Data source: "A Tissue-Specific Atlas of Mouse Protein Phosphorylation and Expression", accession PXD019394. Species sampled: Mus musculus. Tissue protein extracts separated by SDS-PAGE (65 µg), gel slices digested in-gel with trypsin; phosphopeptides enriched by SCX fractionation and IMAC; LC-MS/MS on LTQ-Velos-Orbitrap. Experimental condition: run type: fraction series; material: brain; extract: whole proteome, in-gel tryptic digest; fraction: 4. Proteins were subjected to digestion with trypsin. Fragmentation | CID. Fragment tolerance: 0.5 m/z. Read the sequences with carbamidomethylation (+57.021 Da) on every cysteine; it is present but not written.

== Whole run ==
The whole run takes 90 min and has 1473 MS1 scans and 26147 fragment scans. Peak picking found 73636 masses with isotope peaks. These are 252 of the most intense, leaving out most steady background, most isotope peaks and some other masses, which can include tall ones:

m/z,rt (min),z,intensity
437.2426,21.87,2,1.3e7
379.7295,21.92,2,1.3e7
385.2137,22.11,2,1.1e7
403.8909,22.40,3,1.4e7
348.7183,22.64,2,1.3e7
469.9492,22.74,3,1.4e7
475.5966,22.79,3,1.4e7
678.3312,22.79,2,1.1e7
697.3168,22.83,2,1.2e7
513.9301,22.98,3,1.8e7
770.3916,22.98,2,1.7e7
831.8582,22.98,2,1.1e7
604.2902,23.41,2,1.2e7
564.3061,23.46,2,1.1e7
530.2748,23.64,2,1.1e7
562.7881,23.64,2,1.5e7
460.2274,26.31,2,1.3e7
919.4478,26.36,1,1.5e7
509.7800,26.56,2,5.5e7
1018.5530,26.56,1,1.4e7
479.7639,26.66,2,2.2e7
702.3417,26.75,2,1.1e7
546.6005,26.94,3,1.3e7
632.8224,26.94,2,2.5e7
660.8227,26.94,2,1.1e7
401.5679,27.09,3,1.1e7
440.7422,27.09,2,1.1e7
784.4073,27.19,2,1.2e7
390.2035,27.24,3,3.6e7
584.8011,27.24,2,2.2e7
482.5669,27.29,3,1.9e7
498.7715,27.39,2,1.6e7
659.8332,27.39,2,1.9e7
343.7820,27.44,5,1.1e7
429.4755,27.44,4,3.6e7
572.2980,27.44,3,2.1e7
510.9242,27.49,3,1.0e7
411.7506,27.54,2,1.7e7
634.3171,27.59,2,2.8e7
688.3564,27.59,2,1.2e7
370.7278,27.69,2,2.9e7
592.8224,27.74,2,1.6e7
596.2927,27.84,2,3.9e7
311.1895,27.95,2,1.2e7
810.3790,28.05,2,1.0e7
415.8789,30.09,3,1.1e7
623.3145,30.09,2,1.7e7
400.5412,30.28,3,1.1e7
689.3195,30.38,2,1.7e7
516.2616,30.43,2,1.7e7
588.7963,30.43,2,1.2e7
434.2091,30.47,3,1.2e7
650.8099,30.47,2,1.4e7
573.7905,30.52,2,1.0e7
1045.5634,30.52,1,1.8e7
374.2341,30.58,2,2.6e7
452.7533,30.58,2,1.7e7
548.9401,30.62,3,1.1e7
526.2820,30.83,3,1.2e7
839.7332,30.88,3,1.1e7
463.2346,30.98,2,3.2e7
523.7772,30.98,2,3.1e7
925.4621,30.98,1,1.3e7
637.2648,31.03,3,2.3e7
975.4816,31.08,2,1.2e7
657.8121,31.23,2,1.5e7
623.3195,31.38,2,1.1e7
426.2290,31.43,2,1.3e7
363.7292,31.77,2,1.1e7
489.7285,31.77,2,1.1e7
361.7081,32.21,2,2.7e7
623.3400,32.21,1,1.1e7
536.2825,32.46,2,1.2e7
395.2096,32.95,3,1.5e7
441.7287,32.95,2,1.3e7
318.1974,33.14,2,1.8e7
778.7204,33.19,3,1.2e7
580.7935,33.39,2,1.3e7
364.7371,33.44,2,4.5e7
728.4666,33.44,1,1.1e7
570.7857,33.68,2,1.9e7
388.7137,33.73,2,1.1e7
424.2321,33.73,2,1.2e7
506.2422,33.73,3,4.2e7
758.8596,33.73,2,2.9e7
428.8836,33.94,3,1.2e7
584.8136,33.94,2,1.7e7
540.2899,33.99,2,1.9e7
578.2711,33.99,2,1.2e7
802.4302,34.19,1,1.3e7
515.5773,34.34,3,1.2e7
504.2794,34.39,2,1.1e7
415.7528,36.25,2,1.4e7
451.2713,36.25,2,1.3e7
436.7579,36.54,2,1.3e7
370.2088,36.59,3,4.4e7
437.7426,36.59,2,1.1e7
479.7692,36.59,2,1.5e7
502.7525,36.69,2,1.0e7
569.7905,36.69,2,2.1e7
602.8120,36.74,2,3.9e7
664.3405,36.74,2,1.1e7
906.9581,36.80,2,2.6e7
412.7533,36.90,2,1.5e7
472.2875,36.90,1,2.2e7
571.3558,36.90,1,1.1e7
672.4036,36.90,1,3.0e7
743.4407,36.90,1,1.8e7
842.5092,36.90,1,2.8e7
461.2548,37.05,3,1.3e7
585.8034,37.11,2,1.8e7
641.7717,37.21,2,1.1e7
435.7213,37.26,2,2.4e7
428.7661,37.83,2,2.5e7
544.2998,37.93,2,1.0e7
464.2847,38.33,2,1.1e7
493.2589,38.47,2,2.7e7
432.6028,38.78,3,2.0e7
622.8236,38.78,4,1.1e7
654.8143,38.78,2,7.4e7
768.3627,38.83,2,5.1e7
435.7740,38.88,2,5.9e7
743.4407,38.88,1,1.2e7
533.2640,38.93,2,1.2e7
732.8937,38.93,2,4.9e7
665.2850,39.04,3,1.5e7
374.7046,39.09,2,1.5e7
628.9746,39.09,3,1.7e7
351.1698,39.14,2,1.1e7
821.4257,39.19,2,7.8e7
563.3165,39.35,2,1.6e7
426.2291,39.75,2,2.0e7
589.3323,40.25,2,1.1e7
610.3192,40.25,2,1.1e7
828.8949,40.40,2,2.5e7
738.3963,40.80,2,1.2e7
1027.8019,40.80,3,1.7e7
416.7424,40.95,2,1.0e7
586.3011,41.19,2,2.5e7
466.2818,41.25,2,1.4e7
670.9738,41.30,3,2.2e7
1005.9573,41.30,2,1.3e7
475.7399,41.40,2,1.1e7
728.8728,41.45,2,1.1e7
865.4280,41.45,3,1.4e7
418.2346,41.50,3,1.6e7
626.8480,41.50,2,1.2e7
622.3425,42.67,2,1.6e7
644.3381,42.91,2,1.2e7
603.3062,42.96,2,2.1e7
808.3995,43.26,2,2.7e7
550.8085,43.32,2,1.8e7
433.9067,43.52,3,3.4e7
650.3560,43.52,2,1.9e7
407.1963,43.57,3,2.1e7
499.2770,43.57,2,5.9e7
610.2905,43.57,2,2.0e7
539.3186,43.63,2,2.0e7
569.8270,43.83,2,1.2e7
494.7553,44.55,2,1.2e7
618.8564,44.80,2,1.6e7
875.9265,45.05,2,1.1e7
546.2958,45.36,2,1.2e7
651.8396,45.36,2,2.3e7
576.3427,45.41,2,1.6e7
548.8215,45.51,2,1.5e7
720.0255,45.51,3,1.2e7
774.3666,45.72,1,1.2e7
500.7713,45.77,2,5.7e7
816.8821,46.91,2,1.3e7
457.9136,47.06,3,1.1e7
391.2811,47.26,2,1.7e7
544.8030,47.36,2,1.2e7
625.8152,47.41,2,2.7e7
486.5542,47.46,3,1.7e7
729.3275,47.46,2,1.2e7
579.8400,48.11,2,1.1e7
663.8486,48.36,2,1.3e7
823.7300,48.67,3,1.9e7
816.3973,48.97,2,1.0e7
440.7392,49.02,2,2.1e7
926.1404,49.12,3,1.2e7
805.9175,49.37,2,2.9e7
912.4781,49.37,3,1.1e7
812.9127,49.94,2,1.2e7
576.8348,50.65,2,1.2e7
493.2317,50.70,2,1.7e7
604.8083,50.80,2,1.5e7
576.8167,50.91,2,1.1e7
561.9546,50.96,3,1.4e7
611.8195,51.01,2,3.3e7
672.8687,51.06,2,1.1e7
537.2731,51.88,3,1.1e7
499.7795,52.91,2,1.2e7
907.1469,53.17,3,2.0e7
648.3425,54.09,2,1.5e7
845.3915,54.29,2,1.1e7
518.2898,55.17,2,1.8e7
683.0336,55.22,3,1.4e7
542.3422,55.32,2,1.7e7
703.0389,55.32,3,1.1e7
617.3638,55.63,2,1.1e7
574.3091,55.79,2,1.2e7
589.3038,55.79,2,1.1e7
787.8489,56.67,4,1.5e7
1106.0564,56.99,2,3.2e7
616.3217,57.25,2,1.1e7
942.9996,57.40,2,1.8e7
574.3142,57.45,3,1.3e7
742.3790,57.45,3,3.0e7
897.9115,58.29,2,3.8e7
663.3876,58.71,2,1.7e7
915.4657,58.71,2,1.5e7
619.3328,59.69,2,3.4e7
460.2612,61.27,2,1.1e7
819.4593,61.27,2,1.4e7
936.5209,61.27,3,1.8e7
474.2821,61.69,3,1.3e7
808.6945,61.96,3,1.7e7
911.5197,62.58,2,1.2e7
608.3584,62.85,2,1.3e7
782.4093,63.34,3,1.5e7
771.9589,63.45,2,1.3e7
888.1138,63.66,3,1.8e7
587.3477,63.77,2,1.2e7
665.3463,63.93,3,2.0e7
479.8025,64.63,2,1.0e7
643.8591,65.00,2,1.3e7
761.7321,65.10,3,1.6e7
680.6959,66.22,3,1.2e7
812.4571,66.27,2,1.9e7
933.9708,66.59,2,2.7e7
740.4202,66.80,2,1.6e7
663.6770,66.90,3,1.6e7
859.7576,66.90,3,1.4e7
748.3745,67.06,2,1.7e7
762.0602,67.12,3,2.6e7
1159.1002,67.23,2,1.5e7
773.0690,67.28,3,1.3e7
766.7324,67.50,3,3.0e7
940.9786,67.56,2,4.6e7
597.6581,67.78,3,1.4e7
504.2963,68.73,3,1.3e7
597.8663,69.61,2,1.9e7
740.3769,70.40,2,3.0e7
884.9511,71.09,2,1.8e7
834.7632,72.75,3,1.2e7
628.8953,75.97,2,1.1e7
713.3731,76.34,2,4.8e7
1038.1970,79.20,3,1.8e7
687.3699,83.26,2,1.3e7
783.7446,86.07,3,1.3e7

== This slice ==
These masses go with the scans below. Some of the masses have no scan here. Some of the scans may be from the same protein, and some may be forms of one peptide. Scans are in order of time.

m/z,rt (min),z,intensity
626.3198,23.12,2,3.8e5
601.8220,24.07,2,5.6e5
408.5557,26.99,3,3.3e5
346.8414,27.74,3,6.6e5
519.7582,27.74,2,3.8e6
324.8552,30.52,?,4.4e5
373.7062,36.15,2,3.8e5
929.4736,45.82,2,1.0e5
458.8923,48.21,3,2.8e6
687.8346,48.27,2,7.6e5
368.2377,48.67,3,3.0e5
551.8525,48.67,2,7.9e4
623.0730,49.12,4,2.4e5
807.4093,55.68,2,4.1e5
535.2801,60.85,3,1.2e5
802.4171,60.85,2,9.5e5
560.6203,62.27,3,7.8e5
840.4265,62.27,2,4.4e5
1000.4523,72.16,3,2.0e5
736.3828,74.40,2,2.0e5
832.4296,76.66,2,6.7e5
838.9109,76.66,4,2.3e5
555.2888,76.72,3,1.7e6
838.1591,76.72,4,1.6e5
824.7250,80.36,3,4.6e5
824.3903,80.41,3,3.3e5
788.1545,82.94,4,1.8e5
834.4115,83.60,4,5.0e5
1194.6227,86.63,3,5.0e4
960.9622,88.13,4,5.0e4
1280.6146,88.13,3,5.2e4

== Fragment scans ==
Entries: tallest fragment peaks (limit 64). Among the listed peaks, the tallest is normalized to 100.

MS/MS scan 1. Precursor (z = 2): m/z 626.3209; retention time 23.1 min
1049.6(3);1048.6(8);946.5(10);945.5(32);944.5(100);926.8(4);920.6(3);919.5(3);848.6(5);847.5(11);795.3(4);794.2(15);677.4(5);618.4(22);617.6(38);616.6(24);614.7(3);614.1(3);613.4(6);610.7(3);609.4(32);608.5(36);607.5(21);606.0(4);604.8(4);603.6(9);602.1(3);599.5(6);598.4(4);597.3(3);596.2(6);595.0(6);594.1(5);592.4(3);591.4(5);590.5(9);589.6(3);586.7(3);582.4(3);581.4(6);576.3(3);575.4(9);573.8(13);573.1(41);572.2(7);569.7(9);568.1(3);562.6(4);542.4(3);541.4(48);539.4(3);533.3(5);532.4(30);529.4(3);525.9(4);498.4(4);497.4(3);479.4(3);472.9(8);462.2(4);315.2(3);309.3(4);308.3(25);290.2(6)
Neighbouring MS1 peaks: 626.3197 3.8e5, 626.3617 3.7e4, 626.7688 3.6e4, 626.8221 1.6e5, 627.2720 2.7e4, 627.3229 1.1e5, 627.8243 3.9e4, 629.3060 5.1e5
Putative IDs:
  LGHPGLSQEEGK: secure, 99%
Source protein: Liprin-alpha 4 (Ppfia4, B8QI36)
Ion assignments: 290.2 [b3-H2O] | 308.3 [b3] | 315.2 [y3-H2O] | 472.9 [y9^2] | 532.4 [y10-H2O^2] | 541.4 [y10^2] | 569.7 [y11^2] | 575.4 [b6] | 576.3 [b6 isotope] | 590.5 [y5] | 617.6 [precursor-H2O^2] | 677.4 [y6] | 847.5 [y8] | 848.6 [y8 isotope] | 919.5 [b9] | 944.5 [y9] | 945.5 [y9 isotope] | 1048.6 [b10] | 1049.6 [b10 isotope]

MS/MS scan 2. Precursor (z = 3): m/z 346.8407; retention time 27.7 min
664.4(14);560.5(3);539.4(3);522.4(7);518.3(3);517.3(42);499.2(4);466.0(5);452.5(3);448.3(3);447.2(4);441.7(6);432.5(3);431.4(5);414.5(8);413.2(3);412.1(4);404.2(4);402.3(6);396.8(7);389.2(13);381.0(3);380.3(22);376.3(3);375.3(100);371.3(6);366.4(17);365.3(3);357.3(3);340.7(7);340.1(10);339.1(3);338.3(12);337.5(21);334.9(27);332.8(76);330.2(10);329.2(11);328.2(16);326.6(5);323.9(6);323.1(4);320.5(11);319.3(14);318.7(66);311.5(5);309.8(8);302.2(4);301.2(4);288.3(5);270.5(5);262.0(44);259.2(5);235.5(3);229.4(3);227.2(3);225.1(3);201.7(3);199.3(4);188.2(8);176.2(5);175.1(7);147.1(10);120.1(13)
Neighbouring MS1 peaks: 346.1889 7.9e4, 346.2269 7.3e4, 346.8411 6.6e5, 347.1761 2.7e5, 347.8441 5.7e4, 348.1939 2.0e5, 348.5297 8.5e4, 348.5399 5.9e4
Putative IDs:
  KSADDFIDK: secure, 99%
Source protein: Nck-associated protein 1 (Nckap1, P28660)
Ion assignments: 120.1 [immonium F] | 147.1 [y1] | 188.2 [a2 or y3^2] | 201.7 [b4^2] | 262.0 [y4^2 or y2] | 318.7 [y5^2] | 332.8 [b6^2] | 357.3 [y3-H2O] | 375.3 [y3] | 376.3 [y3 isotope] | 380.3 [b7-H2O^2] | 389.2 [b7^2] | 402.3 [b4] | 517.3 [b5] | 518.3 [b5 isotope] | 522.4 [y4] | 664.4 [b6]

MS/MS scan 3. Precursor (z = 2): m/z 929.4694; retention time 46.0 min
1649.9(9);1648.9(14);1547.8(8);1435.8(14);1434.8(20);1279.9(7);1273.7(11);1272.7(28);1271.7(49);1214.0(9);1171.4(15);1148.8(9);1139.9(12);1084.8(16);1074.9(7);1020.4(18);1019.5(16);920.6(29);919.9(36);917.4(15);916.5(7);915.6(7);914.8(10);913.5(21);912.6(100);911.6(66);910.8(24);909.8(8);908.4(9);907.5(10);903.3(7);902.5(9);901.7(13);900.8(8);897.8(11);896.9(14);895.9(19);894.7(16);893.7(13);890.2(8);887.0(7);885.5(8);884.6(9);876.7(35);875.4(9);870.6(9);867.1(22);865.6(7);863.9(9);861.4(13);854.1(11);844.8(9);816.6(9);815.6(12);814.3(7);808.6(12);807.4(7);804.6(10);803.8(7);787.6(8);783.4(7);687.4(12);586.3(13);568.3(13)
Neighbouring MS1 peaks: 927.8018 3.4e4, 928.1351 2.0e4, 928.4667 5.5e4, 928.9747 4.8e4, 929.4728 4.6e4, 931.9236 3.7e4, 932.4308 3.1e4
Putative IDs:
  HATIYPTEEELQAVQK at M+1: outside chance, 35%
  HATIYPTEEELQAVQ[Deamidated]K: outside chance, 25%
  HATIYPTEEELQ[Deamidated]AVQK: outside chance, 25%
Source protein: Zinc finger RNA-binding protein (Zfr, O88532)
Ion assignments (best match): 586.3 [b5] | 815.6 [y7] | 919.9 [precursor-H2O^2] | 1271.7 [y11] | 1272.7 [y11 isotope] | 1434.8 [y12] | 1435.8 [y12 isotope] | 1547.8 [y13] | 1648.9 [y14] | 1649.9 [y14 isotope]

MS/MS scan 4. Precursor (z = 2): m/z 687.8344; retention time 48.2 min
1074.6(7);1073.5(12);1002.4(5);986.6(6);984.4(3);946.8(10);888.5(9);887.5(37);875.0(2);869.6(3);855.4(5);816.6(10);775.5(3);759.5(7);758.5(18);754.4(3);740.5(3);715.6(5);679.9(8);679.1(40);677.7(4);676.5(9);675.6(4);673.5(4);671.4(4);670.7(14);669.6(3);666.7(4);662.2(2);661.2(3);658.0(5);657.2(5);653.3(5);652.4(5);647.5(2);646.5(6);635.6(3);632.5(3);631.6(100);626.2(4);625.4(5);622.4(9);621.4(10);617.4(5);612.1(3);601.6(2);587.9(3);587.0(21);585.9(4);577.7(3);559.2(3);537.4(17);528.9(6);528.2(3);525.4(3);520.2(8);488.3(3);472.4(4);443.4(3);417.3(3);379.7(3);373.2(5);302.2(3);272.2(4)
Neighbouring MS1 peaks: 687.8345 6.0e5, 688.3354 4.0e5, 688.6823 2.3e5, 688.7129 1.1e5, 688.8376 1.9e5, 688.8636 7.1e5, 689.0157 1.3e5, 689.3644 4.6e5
Putative IDs:
  MAVWEHTFTPR: secure, 99%
Source protein: Nck-associated protein 1 (Nckap1, P28660)
Ion assignments: 272.2 [y2] | 302.2 [b3] | 373.2 [y3] | 379.7 [y6^2] | 488.3 [b4] | 520.2 [y4] | 537.4 [y8^2] | 587.0 [y9^2] | 617.4 [b5] | 621.4 [y5] | 679.1 [precursor-H2O^2] | 754.4 [b6] | 758.5 [y6] | 759.5 [y6 isotope] | 855.4 [b7] | 887.5 [y7] | 888.5 [y7 isotope] | 984.4 [b8-H2O] | 1002.4 [b8] | 1073.5 [y8] | 1074.6 [y8 isotope]

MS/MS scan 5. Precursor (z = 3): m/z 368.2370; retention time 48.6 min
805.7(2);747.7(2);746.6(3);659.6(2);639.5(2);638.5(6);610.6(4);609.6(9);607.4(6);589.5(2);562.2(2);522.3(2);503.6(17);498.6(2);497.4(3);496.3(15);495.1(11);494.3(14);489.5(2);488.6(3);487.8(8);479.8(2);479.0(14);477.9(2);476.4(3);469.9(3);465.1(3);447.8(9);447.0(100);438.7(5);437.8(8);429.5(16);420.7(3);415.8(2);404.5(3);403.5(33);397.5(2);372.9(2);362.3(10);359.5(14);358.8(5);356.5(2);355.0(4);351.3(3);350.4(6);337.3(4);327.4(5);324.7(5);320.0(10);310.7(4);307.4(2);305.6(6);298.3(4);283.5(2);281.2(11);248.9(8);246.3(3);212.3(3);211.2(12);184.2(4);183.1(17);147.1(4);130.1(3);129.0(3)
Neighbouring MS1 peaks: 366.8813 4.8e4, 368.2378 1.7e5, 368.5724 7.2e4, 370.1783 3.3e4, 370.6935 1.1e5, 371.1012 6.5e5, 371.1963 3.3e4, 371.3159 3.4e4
Putative IDs:
  PLSPVLHLVK: secure, 99%
Source protein: SEC24 homolog B, COPII coat complex component (Sec24b, Q80ZX0)
Ion assignments: 147.1 [y1] | 183.1 [a2] | 211.2 [b2] | 246.3 [y2] | 248.9 [y4^2] | 281.2 [b3-NH3] | 355.0 [y6^2] | 362.3 [precursor-H2O^3] | 372.9 [b7^2] | 403.5 [y7^2] | 429.5 [b8^2] | 447.0 [y8^2] | 479.0 [b9^2] | 494.3 [b5] | 496.3 [y4] | 497.4 [y4 isotope] | 503.6 [y9^2] | 589.5 [b6-H2O] | 607.4 [b6] | 805.7 [y7]

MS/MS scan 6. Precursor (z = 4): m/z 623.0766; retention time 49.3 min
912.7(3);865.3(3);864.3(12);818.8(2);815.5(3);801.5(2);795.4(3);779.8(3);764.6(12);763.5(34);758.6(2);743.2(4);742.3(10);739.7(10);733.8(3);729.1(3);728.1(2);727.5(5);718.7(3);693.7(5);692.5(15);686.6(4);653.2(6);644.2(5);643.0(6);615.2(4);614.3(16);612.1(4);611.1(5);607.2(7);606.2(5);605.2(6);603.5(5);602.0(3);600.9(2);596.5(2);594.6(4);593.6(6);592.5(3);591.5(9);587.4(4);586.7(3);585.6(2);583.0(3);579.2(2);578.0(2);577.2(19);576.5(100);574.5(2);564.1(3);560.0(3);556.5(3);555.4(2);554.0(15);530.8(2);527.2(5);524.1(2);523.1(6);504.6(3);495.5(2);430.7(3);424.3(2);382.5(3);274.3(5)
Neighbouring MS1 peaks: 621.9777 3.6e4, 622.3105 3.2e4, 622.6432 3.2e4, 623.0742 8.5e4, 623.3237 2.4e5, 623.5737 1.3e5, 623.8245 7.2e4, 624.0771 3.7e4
Putative IDs:
  RPEGPPEPM[Oxidation]VVVPVDVEKEDVR: probable, 90%
Source protein: Protein-tyrosine kinase 2-beta (Ptk2b, Q9QVP9)
Ion assignments: 274.3 [y2] | 554.0 [b10^2] | 576.5 [y15^3] | 692.5 [y12^2 or b13-H2O^2] | 739.7 [b20^3] | 763.5 [b7] | 764.6 [b7 isotope] | 864.3 [y15^2]

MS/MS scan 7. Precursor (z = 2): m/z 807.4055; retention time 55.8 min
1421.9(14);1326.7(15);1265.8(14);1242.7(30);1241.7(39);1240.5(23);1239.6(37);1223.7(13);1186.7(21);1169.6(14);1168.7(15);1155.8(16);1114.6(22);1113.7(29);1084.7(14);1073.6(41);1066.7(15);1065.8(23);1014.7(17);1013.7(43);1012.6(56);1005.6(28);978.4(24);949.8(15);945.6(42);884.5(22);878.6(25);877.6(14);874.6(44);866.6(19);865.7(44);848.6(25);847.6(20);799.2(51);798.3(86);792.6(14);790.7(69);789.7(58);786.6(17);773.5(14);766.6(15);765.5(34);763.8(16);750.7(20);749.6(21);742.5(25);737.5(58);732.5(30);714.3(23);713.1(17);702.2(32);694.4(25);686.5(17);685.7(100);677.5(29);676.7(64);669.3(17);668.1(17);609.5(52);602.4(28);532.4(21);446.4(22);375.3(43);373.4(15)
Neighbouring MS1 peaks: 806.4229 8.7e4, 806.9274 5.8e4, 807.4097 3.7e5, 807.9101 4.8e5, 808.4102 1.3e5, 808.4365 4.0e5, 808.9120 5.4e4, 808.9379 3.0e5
Putative IDs:
  MIQQTFQQYASLR: secure, 99%
Source protein: Protein-tyrosine kinase 2-beta (Ptk2b, Q9QVP9)
Ion assignments: 373.4 [b3] | 375.3 [y3] | 446.4 [y4] | 602.4 [b5] | 609.5 [y5] | 685.7 [y11^2] | 732.5 [b6-NH3] | 737.5 [y6] | 749.6 [b6] | 798.3 [precursor-H2O^2] | 865.7 [y7] | 866.6 [y7 isotope] | 877.6 [b7] | 1005.6 [b8] | 1012.6 [y8] | 1013.7 [y8 isotope] | 1113.7 [y9] | 1114.6 [y9 isotope] | 1168.7 [b9] | 1223.7 [y10-H2O] | 1239.6 [b10] | 1240.5 [b10 isotope] | 1241.7 [y10] | 1242.7 [y10 isotope] | 1326.7 [b11] | 1421.9 [b12-H2O]

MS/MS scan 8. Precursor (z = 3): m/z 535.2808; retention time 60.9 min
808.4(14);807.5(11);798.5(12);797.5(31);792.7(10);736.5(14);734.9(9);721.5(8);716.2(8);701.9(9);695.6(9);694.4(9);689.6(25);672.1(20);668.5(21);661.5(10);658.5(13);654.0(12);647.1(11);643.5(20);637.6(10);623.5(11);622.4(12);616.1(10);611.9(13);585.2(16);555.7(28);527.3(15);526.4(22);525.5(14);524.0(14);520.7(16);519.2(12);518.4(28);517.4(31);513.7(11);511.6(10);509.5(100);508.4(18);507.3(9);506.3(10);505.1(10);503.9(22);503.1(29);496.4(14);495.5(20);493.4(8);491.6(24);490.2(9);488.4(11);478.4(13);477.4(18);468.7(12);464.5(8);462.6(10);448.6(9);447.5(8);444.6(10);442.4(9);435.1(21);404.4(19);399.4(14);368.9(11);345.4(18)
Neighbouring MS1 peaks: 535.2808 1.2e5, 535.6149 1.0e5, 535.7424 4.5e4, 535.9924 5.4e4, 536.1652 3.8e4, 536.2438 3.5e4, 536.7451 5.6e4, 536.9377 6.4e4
Putative IDs:
  IGPNIQLAECYGLR: secure, 99%
Source protein: Protein-tyrosine kinase 2-beta (Ptk2b, Q9QVP9)
Ion assignments: 345.4 [y3] | 368.9 [b7^2] | 404.4 [b8^2] | 435.1 [y7^2] | 477.4 [b5-H2O] | 491.6 [y8^2] | 495.5 [b5] | 508.4 [y4] | 555.7 [y9^2] | 611.9 [y10^2] | 668.5 [y5] | 736.5 [b7] | 797.5 [y6] | 798.5 [y6 isotope] | 807.5 [b8]

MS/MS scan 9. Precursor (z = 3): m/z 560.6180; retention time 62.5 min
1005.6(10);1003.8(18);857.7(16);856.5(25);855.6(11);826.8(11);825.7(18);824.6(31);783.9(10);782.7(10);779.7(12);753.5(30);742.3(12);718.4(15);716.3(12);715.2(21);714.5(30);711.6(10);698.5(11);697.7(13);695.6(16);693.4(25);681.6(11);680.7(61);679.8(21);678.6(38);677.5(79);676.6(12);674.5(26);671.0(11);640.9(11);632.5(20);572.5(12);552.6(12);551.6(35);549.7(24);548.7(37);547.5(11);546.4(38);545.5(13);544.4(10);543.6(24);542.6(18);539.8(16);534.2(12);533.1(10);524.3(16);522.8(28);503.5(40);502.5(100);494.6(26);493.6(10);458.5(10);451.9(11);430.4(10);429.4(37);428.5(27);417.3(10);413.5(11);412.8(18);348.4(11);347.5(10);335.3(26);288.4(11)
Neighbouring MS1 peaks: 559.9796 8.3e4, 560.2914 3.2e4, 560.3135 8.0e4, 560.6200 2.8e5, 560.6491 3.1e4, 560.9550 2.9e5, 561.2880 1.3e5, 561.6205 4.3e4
Putative IDs:
  HIAELIFYM[Oxidation]EELR: secure, 99%
Source protein: Nck-associated protein 1 (Nckap1, P28660)
Ion assignments: 288.4 [y2] | 412.8 [b7^2] | 417.3 [y3] | 494.6 [b8^2] | 502.5 [y7^2] | 546.4 [y4] | 547.5 [y4 isotope] | 632.5 [b10^2] | 677.5 [b6] | 678.6 [b6 isotope] | 693.4 [y5] | 753.5 [b12^2] | 824.6 [b7] | 825.7 [b7 isotope] | 856.5 [y6] | 857.7 [y6 isotope]

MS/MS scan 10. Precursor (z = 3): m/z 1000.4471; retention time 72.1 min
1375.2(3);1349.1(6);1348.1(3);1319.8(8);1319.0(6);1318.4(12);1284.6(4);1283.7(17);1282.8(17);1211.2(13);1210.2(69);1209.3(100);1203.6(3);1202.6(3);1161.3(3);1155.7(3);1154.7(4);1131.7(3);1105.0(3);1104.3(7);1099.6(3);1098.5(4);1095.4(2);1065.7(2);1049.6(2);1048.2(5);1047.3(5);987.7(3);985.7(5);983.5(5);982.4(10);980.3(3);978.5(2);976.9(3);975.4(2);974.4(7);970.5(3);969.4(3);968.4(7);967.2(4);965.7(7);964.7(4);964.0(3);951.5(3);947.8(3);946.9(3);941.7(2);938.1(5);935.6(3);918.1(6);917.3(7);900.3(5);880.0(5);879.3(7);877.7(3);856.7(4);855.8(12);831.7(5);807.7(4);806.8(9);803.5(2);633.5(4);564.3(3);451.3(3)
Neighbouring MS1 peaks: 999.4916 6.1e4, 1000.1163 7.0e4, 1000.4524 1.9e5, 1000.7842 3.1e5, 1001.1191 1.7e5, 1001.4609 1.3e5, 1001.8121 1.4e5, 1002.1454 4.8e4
Putative IDs:
  YSIAFPLLCTHFMSCTHELCPEER[Deamidated]: uncertain, 40%
  YSIAFPLLCTHFMSCTHELCPEER at M+1: uncertain, 40%
A deamidated peptide is hard to tell from a heavier isotope of the unmodified one.
Source protein: Nck-associated protein 1 (Nckap1, P28660), if the peptide is right
Ion assignments (best match): 564.3 [b5-H2O] | 806.8 [y19^3] | 855.8 [y20^3] | 1065.7 [b9] | 1098.5 [b18^2] | 1209.3 [y19^2] | 1282.8 [y20^2] | 1318.4 [y21^2] | 1348.1 [b22^2] | 1375.2 [y22^2]

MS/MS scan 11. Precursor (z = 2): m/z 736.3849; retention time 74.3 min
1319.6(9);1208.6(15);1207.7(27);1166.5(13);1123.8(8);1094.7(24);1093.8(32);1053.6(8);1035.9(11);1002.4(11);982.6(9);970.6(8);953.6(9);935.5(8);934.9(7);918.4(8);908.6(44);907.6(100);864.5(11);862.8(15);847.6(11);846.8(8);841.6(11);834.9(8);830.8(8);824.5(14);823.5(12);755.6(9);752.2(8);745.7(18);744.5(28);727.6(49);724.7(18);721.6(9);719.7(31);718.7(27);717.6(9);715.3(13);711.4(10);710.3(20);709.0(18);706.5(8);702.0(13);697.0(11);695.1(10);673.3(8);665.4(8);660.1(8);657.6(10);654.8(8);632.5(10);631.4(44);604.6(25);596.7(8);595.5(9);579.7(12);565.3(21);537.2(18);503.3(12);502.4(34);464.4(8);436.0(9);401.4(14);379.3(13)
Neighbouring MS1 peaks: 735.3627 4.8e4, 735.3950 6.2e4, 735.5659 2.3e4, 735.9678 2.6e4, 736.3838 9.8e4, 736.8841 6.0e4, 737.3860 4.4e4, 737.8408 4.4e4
Putative IDs:
  YTNWYLETLLR: secure, 99%
Source protein: Nck-associated protein 1 (Nckap1, P28660)
Ion assignments: 379.3 [b3] | 401.4 [y3] | 502.4 [y4] | 503.3 [y4 isotope] | 537.2 [a4] | 565.3 [b4] | 604.6 [y9^2] | 631.4 [y5] | 632.5 [y5 isotope] | 654.8 [y10^2] | 710.3 [b5-H2O] | 727.6 [precursor-H2O^2] | 744.5 [y6] | 823.5 [b6-H2O] | 824.5 [b6-NH3] | 907.6 [y7] | 908.6 [y7 isotope] | 970.6 [b7] | 1053.6 [b8-H2O] | 1093.8 [y8] | 1094.7 [y8 isotope] | 1207.7 [y9] | 1208.6 [y9 isotope]

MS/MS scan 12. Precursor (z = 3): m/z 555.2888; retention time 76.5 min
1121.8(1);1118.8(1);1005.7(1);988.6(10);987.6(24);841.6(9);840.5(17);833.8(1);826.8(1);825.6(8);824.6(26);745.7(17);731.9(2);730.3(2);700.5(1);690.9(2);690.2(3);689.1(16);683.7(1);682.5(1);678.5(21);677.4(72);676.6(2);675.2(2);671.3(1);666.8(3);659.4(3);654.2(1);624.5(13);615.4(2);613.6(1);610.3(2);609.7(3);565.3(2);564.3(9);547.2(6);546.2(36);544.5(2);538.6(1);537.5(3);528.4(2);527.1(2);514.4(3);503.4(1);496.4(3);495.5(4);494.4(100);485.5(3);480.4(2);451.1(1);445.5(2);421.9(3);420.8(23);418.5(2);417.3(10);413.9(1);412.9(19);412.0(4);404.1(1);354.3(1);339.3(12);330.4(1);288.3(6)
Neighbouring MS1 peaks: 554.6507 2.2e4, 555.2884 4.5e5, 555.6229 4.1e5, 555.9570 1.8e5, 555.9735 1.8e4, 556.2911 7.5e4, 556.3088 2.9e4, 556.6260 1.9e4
Compared with scan 9, this peptide measures about 15.99 Da lighter. Recurring here: scan 9's b7, b7^2, y2, y3 and y4. Shifted by that mass, divided by the ion's charge: scan 9's b10^2 to 624.5, b12^2 to 745.7, y5 to 677.4, y6 to 840.5.
Putative IDs:
  HIAELIFYMEELR: secure, 99%
Source protein: Nck-associated protein 1 (Nckap1, P28660)
Ion assignments: 288.3 [y2] | 339.3 [b6^2 or y5^2] | 412.0 [y6-H2O^2] | 412.9 [b7^2] | 417.3 [y3] | 418.5 [y3 isotope] | 420.8 [y6^2] | 494.4 [y7^2 or b8^2] | 546.2 [y4] | 547.2 [y4 isotope] | 564.3 [b5] | 565.3 [b5 isotope] | 624.5 [b10^2] | 677.4 [y5] | 678.5 [y5 isotope] | 689.1 [b11^2] | 745.7 [b12^2] | 824.6 [b7] | 825.6 [b7 isotope] | 840.5 [y6] | 841.6 [y6 isotope] | 987.6 [b8 or y7]

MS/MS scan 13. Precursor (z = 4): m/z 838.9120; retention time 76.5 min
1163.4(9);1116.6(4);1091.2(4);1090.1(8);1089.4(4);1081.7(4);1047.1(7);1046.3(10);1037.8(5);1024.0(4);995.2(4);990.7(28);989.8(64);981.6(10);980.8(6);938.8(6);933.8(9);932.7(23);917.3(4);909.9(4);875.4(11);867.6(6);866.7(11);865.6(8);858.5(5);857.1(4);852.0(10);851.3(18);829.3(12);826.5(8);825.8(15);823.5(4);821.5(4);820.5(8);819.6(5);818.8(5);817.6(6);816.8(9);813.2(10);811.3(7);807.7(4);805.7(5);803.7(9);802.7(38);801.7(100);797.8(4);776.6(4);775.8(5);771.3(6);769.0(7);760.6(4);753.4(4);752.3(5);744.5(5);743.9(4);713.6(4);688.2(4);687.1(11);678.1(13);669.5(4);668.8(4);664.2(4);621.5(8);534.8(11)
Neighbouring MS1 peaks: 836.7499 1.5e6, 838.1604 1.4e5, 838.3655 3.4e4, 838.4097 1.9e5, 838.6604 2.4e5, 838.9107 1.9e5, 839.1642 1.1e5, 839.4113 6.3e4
Putative IDs:
  LHTALSELCFSINYVPN[Deamidated]M[Oxidation]AVWEHTFTPR at M+2: uncertain, 45%
  LHTALSELCFSIN[Deamidated]YVPNM[Oxidation]AVWEHTFTPR at M+2: outside chance, 25%
  LHTALSELCFSINYVPNM[Oxidation]AVWEHTFTPR at M+3: outside chance, 20%
A deamidated peptide is hard to tell from a heavier isotope of the unmodified one.
Source protein: Nck-associated protein 1 (Nckap1, P28660)
Ion assignments (best match): 687.1 [b12^2] | 752.3 [b7] | 801.7 [y13^2] | 825.8 [b14^2] | 851.3 [y14^2] | 865.6 [b8] | 875.4 [b15^2] | 932.7 [y15^2] | 989.8 [y16^2] | 1163.4 [y19^2]

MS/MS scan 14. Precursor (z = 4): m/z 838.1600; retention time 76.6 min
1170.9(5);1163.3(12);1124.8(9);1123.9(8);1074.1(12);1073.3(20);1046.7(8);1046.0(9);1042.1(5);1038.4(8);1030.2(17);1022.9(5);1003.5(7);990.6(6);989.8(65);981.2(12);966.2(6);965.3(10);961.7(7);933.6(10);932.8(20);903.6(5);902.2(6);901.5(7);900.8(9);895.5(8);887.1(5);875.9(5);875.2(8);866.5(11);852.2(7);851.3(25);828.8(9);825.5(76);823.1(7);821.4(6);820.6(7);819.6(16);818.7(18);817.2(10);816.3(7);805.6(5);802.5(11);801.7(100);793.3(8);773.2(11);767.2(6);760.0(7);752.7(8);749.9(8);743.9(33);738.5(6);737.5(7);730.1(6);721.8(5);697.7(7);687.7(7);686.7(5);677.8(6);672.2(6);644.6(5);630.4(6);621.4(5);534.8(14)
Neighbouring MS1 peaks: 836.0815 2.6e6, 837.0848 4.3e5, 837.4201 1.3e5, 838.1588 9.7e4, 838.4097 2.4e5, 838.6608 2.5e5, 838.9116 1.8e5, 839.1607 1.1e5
Putative IDs:
  LHTALSELCFSINYVPNM[Oxidation]AVWEHTFTPR: probable, 90%
Source protein: Nck-associated protein 1 (Nckap1, P28660)
Ion assignments: 621.4 [y5] | 743.9 [b13^2] | 801.7 [y13^2] | 825.5 [b14^2] | 851.3 [y14^2] | 875.2 [b15^2] | 932.8 [y15^2] | 989.8 [y16^2] | 1046.0 [y17^2] | 1073.3 [y8] | 1074.1 [y8 isotope] | 1163.3 [y19^2]

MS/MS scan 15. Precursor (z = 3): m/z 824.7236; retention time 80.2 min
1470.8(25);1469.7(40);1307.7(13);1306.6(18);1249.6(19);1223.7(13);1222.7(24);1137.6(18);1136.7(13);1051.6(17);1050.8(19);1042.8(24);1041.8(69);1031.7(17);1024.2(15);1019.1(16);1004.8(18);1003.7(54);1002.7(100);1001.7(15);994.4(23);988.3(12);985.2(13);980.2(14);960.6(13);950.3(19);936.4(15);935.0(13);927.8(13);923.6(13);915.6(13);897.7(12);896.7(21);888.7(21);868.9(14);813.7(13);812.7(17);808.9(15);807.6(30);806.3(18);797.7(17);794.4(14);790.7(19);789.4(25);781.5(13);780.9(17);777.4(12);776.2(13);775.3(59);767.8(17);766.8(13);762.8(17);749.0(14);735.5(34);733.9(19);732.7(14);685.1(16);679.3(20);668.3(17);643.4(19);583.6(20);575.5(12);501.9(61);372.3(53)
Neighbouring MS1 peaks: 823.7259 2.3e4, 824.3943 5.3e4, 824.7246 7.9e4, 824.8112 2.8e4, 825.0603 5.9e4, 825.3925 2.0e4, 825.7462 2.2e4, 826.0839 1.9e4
Putative IDs:
  GCDSNFIENVLGYPDFASIPQK at M+1: probable, 85%
Source protein: SEC24 homolog B, COPII coat complex component (Sec24b, Q80ZX0)
Ion assignments: 372.3 [y3] | 501.9 [y9^2] | 583.6 [y10^2] | 643.4 [y6] | 668.3 [y12^2] | 735.5 [b13^2] | 775.3 [y14^2] | 790.7 [y7] | 794.4 [b7] | 985.2 [b18-H2O^2] | 1002.7 [y9] | 1003.7 [y9 isotope] | 1041.8 [b19-H2O^2] | 1050.8 [b19^2] | 1136.7 [b10] | 1222.7 [y11] | 1223.7 [y11 isotope] | 1249.6 [b11] | 1306.6 [b12] | 1307.7 [b12 isotope] | 1469.7 [b13] | 1470.8 [b13 isotope]

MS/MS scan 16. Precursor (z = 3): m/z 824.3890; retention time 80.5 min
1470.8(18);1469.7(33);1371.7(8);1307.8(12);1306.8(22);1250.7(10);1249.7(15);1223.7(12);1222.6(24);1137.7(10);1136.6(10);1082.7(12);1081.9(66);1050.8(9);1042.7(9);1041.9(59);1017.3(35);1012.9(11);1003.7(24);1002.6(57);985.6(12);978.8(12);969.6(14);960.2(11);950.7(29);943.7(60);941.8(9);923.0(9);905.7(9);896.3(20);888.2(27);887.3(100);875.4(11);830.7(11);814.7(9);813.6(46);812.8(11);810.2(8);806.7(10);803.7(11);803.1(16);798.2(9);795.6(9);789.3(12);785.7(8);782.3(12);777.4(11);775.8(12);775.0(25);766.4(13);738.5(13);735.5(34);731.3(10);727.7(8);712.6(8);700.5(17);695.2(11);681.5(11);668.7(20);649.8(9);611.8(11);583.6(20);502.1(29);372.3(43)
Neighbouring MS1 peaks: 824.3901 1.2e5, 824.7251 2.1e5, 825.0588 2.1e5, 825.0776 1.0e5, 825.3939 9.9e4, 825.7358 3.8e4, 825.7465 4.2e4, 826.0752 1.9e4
Putative IDs:
  GCDSNFIENVLGYPDFASIPQK: probable, 90%
Source protein: SEC24 homolog B, COPII coat complex component (Sec24b, Q80ZX0)
Ion assignments: 372.3 [y3] | 502.1 [y9^2] | 583.6 [y10^2] | 611.8 [y11^2] | 668.7 [y12^2] | 735.5 [b13^2] | 775.0 [y14^2 or b14-H2O^2] | 777.4 [b7-NH3] | 830.7 [y15-H2O^2] | 896.3 [y16^2] | 905.7 [y8] | 950.7 [b17^2] | 969.6 [y17^2] | 1002.6 [y9] | 1003.7 [y9 isotope] | 1041.9 [b19-H2O^2] | 1050.8 [b19^2] | 1136.6 [b10] | 1222.6 [y11] | 1223.7 [y11 isotope] | 1249.7 [b11] | 1250.7 [b11 isotope] | 1306.8 [b12] | 1307.8 [b12 isotope] | 1469.7 [b13] | 1470.8 [b13 isotope]

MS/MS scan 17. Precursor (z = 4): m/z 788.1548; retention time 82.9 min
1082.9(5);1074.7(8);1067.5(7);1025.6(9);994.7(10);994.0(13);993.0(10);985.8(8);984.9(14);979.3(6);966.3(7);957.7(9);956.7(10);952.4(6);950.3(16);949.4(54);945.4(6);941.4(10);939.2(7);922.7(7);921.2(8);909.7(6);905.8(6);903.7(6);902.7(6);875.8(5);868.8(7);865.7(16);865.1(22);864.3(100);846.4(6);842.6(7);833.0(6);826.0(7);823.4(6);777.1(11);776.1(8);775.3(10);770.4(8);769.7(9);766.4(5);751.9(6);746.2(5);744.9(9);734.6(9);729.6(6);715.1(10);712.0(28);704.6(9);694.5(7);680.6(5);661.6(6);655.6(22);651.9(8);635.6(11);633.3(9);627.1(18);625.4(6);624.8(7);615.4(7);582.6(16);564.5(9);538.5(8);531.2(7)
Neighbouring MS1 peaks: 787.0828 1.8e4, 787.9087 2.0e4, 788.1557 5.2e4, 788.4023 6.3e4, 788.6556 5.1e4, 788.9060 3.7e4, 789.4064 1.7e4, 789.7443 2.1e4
Putative IDs:
  VAM[Oxidation]NVYELSSAAGLPCEIDPALVVALSSQK at M+1: uncertain, 55%
Source protein: Nck-associated protein 1 (Nckap1, P28660), if the peptide is right
Ion assignments: 531.2 [b5] | 633.3 [y6] | 823.4 [b7] | 864.3 [y16^2] | 949.4 [y18^2] | 984.9 [y19^2]

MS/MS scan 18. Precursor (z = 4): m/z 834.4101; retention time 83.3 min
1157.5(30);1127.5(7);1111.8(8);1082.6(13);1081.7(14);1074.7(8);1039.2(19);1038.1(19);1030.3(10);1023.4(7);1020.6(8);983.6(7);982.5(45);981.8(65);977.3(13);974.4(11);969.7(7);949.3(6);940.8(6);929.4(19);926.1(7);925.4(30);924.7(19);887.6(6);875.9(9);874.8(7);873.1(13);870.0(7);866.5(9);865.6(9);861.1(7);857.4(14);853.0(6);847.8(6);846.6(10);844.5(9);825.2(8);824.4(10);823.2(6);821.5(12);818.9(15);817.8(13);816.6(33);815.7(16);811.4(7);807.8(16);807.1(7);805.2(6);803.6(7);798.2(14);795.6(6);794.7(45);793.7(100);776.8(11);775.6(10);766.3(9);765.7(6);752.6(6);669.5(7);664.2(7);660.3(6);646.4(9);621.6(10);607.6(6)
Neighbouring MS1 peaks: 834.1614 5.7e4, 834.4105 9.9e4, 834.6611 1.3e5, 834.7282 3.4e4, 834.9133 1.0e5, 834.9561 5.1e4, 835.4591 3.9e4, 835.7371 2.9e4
Putative IDs: no confident match

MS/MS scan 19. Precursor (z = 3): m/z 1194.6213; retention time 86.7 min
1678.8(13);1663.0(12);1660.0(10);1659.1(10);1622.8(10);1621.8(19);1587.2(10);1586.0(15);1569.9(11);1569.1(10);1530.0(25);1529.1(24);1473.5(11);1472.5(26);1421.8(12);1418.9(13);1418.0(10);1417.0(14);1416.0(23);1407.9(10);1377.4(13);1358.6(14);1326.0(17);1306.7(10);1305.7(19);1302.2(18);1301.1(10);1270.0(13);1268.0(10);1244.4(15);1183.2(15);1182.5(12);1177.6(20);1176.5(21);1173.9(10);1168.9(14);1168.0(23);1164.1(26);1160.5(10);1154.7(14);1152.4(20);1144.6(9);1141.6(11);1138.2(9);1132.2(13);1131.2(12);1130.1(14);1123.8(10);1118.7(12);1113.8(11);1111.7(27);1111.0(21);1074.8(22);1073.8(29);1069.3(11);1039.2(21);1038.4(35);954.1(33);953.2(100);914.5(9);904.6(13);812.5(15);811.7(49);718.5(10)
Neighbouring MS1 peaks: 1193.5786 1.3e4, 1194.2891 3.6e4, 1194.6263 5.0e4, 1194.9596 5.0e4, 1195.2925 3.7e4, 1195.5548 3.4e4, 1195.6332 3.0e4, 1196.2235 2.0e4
Putative IDs:
  QPSVILLDDLDLIAGLPSVPEQ[Deamidated]EHSPEAVQSQR: favoured, 75%
  QPSVILLDDLDLIAGLPSVPEQEHSPEAVQSQR at M+1: outside chance, 10%
A deamidated peptide is hard to tell from a heavier isotope of the unmodified one.
Source protein: Peroxisomal ATPase PEX1 (Pex1, Q5BL07)
Ion assignments (best match): 811.7 [y14^2] | 914.5 [y8] | 953.2 [y17^2] | 1038.4 [y19^2] | 1301.1 [y24^2] | 1305.7 [b12-NH3] | 1306.7 [b12-NH3 isotope] | 1358.6 [y25^2] | 1416.0 [y26^2] | 1418.9 [b13-NH3] | 1586.0 [y29^2] | 1678.8 [y31^2]

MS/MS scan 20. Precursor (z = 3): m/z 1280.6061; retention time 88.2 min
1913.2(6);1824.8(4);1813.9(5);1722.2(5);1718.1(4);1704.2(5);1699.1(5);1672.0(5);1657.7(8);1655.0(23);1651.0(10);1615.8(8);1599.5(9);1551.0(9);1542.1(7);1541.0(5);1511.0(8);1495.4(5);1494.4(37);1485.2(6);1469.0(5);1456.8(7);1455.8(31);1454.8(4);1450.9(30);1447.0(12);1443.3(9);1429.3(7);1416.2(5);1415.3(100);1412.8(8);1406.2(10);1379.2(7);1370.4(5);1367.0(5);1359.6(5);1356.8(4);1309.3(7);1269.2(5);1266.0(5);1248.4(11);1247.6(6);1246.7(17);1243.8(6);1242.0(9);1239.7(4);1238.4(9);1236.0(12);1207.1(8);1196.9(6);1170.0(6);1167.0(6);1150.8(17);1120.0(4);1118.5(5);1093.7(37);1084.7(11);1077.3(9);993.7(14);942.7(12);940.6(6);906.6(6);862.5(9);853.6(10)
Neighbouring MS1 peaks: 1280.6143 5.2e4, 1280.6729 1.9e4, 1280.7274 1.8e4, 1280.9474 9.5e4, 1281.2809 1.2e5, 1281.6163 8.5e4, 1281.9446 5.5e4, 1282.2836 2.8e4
Putative IDs:
  NAQLLSLISAPSTMLNPAQSDTMPCEYLSLDAMEK: probable, 90%
Source protein: Nck-associated protein 1 (Nckap1, P28660)
Ion assignments: 853.6 [b8] | 906.6 [y8] | 940.6 [b9] | 993.7 [b10-H2O] | 1077.3 [b21^2] | 1084.7 [y19-H2O^2] | 1093.7 [y19^2] | 1150.8 [y20^2] | 1207.1 [y21^2] | 1242.0 [b24^2] | 1367.0 [y24^2] | 1406.2 [y25-H2O^2] | 1415.3 [y25^2] | 1450.9 [y26^2] | 1455.8 [y12] | 1456.8 [y12 isotope] | 1494.4 [y27^2] | 1541.0 [b15] | 1551.0 [y28^2] | 1651.0 [y30^2] | 1655.0 [b16]

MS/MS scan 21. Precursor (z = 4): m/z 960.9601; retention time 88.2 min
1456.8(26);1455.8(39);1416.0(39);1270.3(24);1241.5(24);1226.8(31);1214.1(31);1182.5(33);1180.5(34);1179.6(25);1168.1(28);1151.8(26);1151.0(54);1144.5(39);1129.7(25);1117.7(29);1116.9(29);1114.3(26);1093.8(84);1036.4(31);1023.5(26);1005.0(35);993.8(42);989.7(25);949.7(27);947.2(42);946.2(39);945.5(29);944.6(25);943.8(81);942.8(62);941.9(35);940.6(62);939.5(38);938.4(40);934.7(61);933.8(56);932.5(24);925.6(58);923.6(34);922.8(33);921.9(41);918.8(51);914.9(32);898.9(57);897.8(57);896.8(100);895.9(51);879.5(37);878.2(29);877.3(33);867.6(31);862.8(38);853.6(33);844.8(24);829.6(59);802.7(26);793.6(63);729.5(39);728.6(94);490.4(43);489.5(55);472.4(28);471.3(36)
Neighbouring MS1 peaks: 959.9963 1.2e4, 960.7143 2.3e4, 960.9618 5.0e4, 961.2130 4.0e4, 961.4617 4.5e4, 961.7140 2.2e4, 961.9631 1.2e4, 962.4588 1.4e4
Putative IDs:
  NAQLLSLISAPSTMLN[Deamidated]PAQSDTMPCEYLSLDAMEK: outside chance, 35%
  NAQLLSLISAPSTMLNPAQSDTMPCEYLSLDAMEK at M+1: outside chance, 30%
  NAQLLSLISAPSTMLNPAQ[Deamidated]SDTMPCEYLSLDAMEK: outside chance, 15%
Source protein: Nck-associated protein 1 (Nckap1, P28660), if the peptide is right
Ion assignments (best match): 793.6 [y7] | 844.8 [y14^2] | 853.6 [b8] | 877.3 [b17^2] | 940.6 [b9] | 945.5 [y16^2] | 1093.8 [y19^2] | 1151.0 [y20^2] | 1416.0 [y25^2] | 1455.8 [y12] | 1456.8 [y12 isotope]

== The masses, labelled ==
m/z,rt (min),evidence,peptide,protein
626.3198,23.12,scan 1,LGHPGLSQEEGK,Ppfia4
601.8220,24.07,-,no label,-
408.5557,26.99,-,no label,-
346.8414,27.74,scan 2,KSADDFIDK,Nckap1
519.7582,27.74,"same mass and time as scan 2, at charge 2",KSADDFIDK,Nckap1
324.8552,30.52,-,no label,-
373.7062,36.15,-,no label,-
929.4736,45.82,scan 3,HATIYPTEEELQAVQK at M+1 (modification uncertain),Zfr
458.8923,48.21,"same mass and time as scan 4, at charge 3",MAVWEHTFTPR,Nckap1
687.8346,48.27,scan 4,MAVWEHTFTPR,Nckap1
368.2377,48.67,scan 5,PLSPVLHLVK,Sec24b
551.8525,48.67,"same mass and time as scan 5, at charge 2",PLSPVLHLVK,Sec24b
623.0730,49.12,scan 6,RPEGPPEPM[Oxidation]VVVPVDVEKEDVR,Ptk2b
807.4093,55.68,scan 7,MIQQTFQQYASLR,Ptk2b
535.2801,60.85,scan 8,IGPNIQLAECYGLR,Ptk2b
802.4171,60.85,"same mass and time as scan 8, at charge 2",IGPNIQLAECYGLR,Ptk2b
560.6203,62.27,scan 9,HIAELIFYM[Oxidation]EELR,Nckap1
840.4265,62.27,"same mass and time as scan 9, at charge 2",HIAELIFYM[Oxidation]EELR,Nckap1
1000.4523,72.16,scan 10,YSIAFPLLCTHFMSCTHELCPEER[Deamidated] (only a guess),"Nckap1, if the peptide is right"
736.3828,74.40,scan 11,YTNWYLETLLR,Nckap1
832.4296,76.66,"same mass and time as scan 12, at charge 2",HIAELIFYMEELR,Nckap1
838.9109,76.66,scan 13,LHTALSELCFSINYVPN[Deamidated]M[Oxidation]AVWEHTFTPR at M+2 (uncertain),Nckap1
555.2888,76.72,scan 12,HIAELIFYMEELR,Nckap1
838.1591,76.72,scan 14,LHTALSELCFSINYVPNM[Oxidation]AVWEHTFTPR,Nckap1
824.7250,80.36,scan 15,GCDSNFIENVLGYPDFASIPQK at M+1,Sec24b
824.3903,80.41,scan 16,GCDSNFIENVLGYPDFASIPQK,Sec24b
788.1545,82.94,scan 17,VAM[Oxidation]NVYELSSAAGLPCEIDPALVVALSSQK at M+1 (uncertain),"Nckap1, if the peptide is right"
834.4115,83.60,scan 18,no label,-
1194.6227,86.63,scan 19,QPSVILLDDLDLIAGLPSVPEQ[Deamidated]EHSPEAVQSQR (uncertain),Pex1
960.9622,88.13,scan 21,NAQLLSLISAPSTMLN[Deamidated]PAQSDTMPCEYLSLDAMEK (only a guess),"Nckap1, if the peptide is right"
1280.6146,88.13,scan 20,NAQLLSLISAPSTMLNPAQSDTMPCEYLSLDAMEK,Nckap1

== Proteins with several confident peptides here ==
- Scans 2, 4, 9, 11, 12, 13, 14 and 20: 6 peptides of Nck-associated protein 1 (Nckap1, P28660). These scans cover residues 226-260, 395-416, 678-705 and 788-798 of its 1128 residues. Scans 10, 17 and 21 may belong here too.
- Scans 5, 15 and 16: 2 peptides of SEC24 homolog B, COPII coat complex component (Sec24b, Q80ZX0). These scans cover residues 1157-1178 and 1205-1214 of its 1251 residues.
- Scans 6, 7 and 8: 3 peptides of Protein-tyrosine kinase 2-beta (Ptk2b, Q9QVP9). These scans cover residues 18-39, 80-93 and 230-242 of its 1009 residues.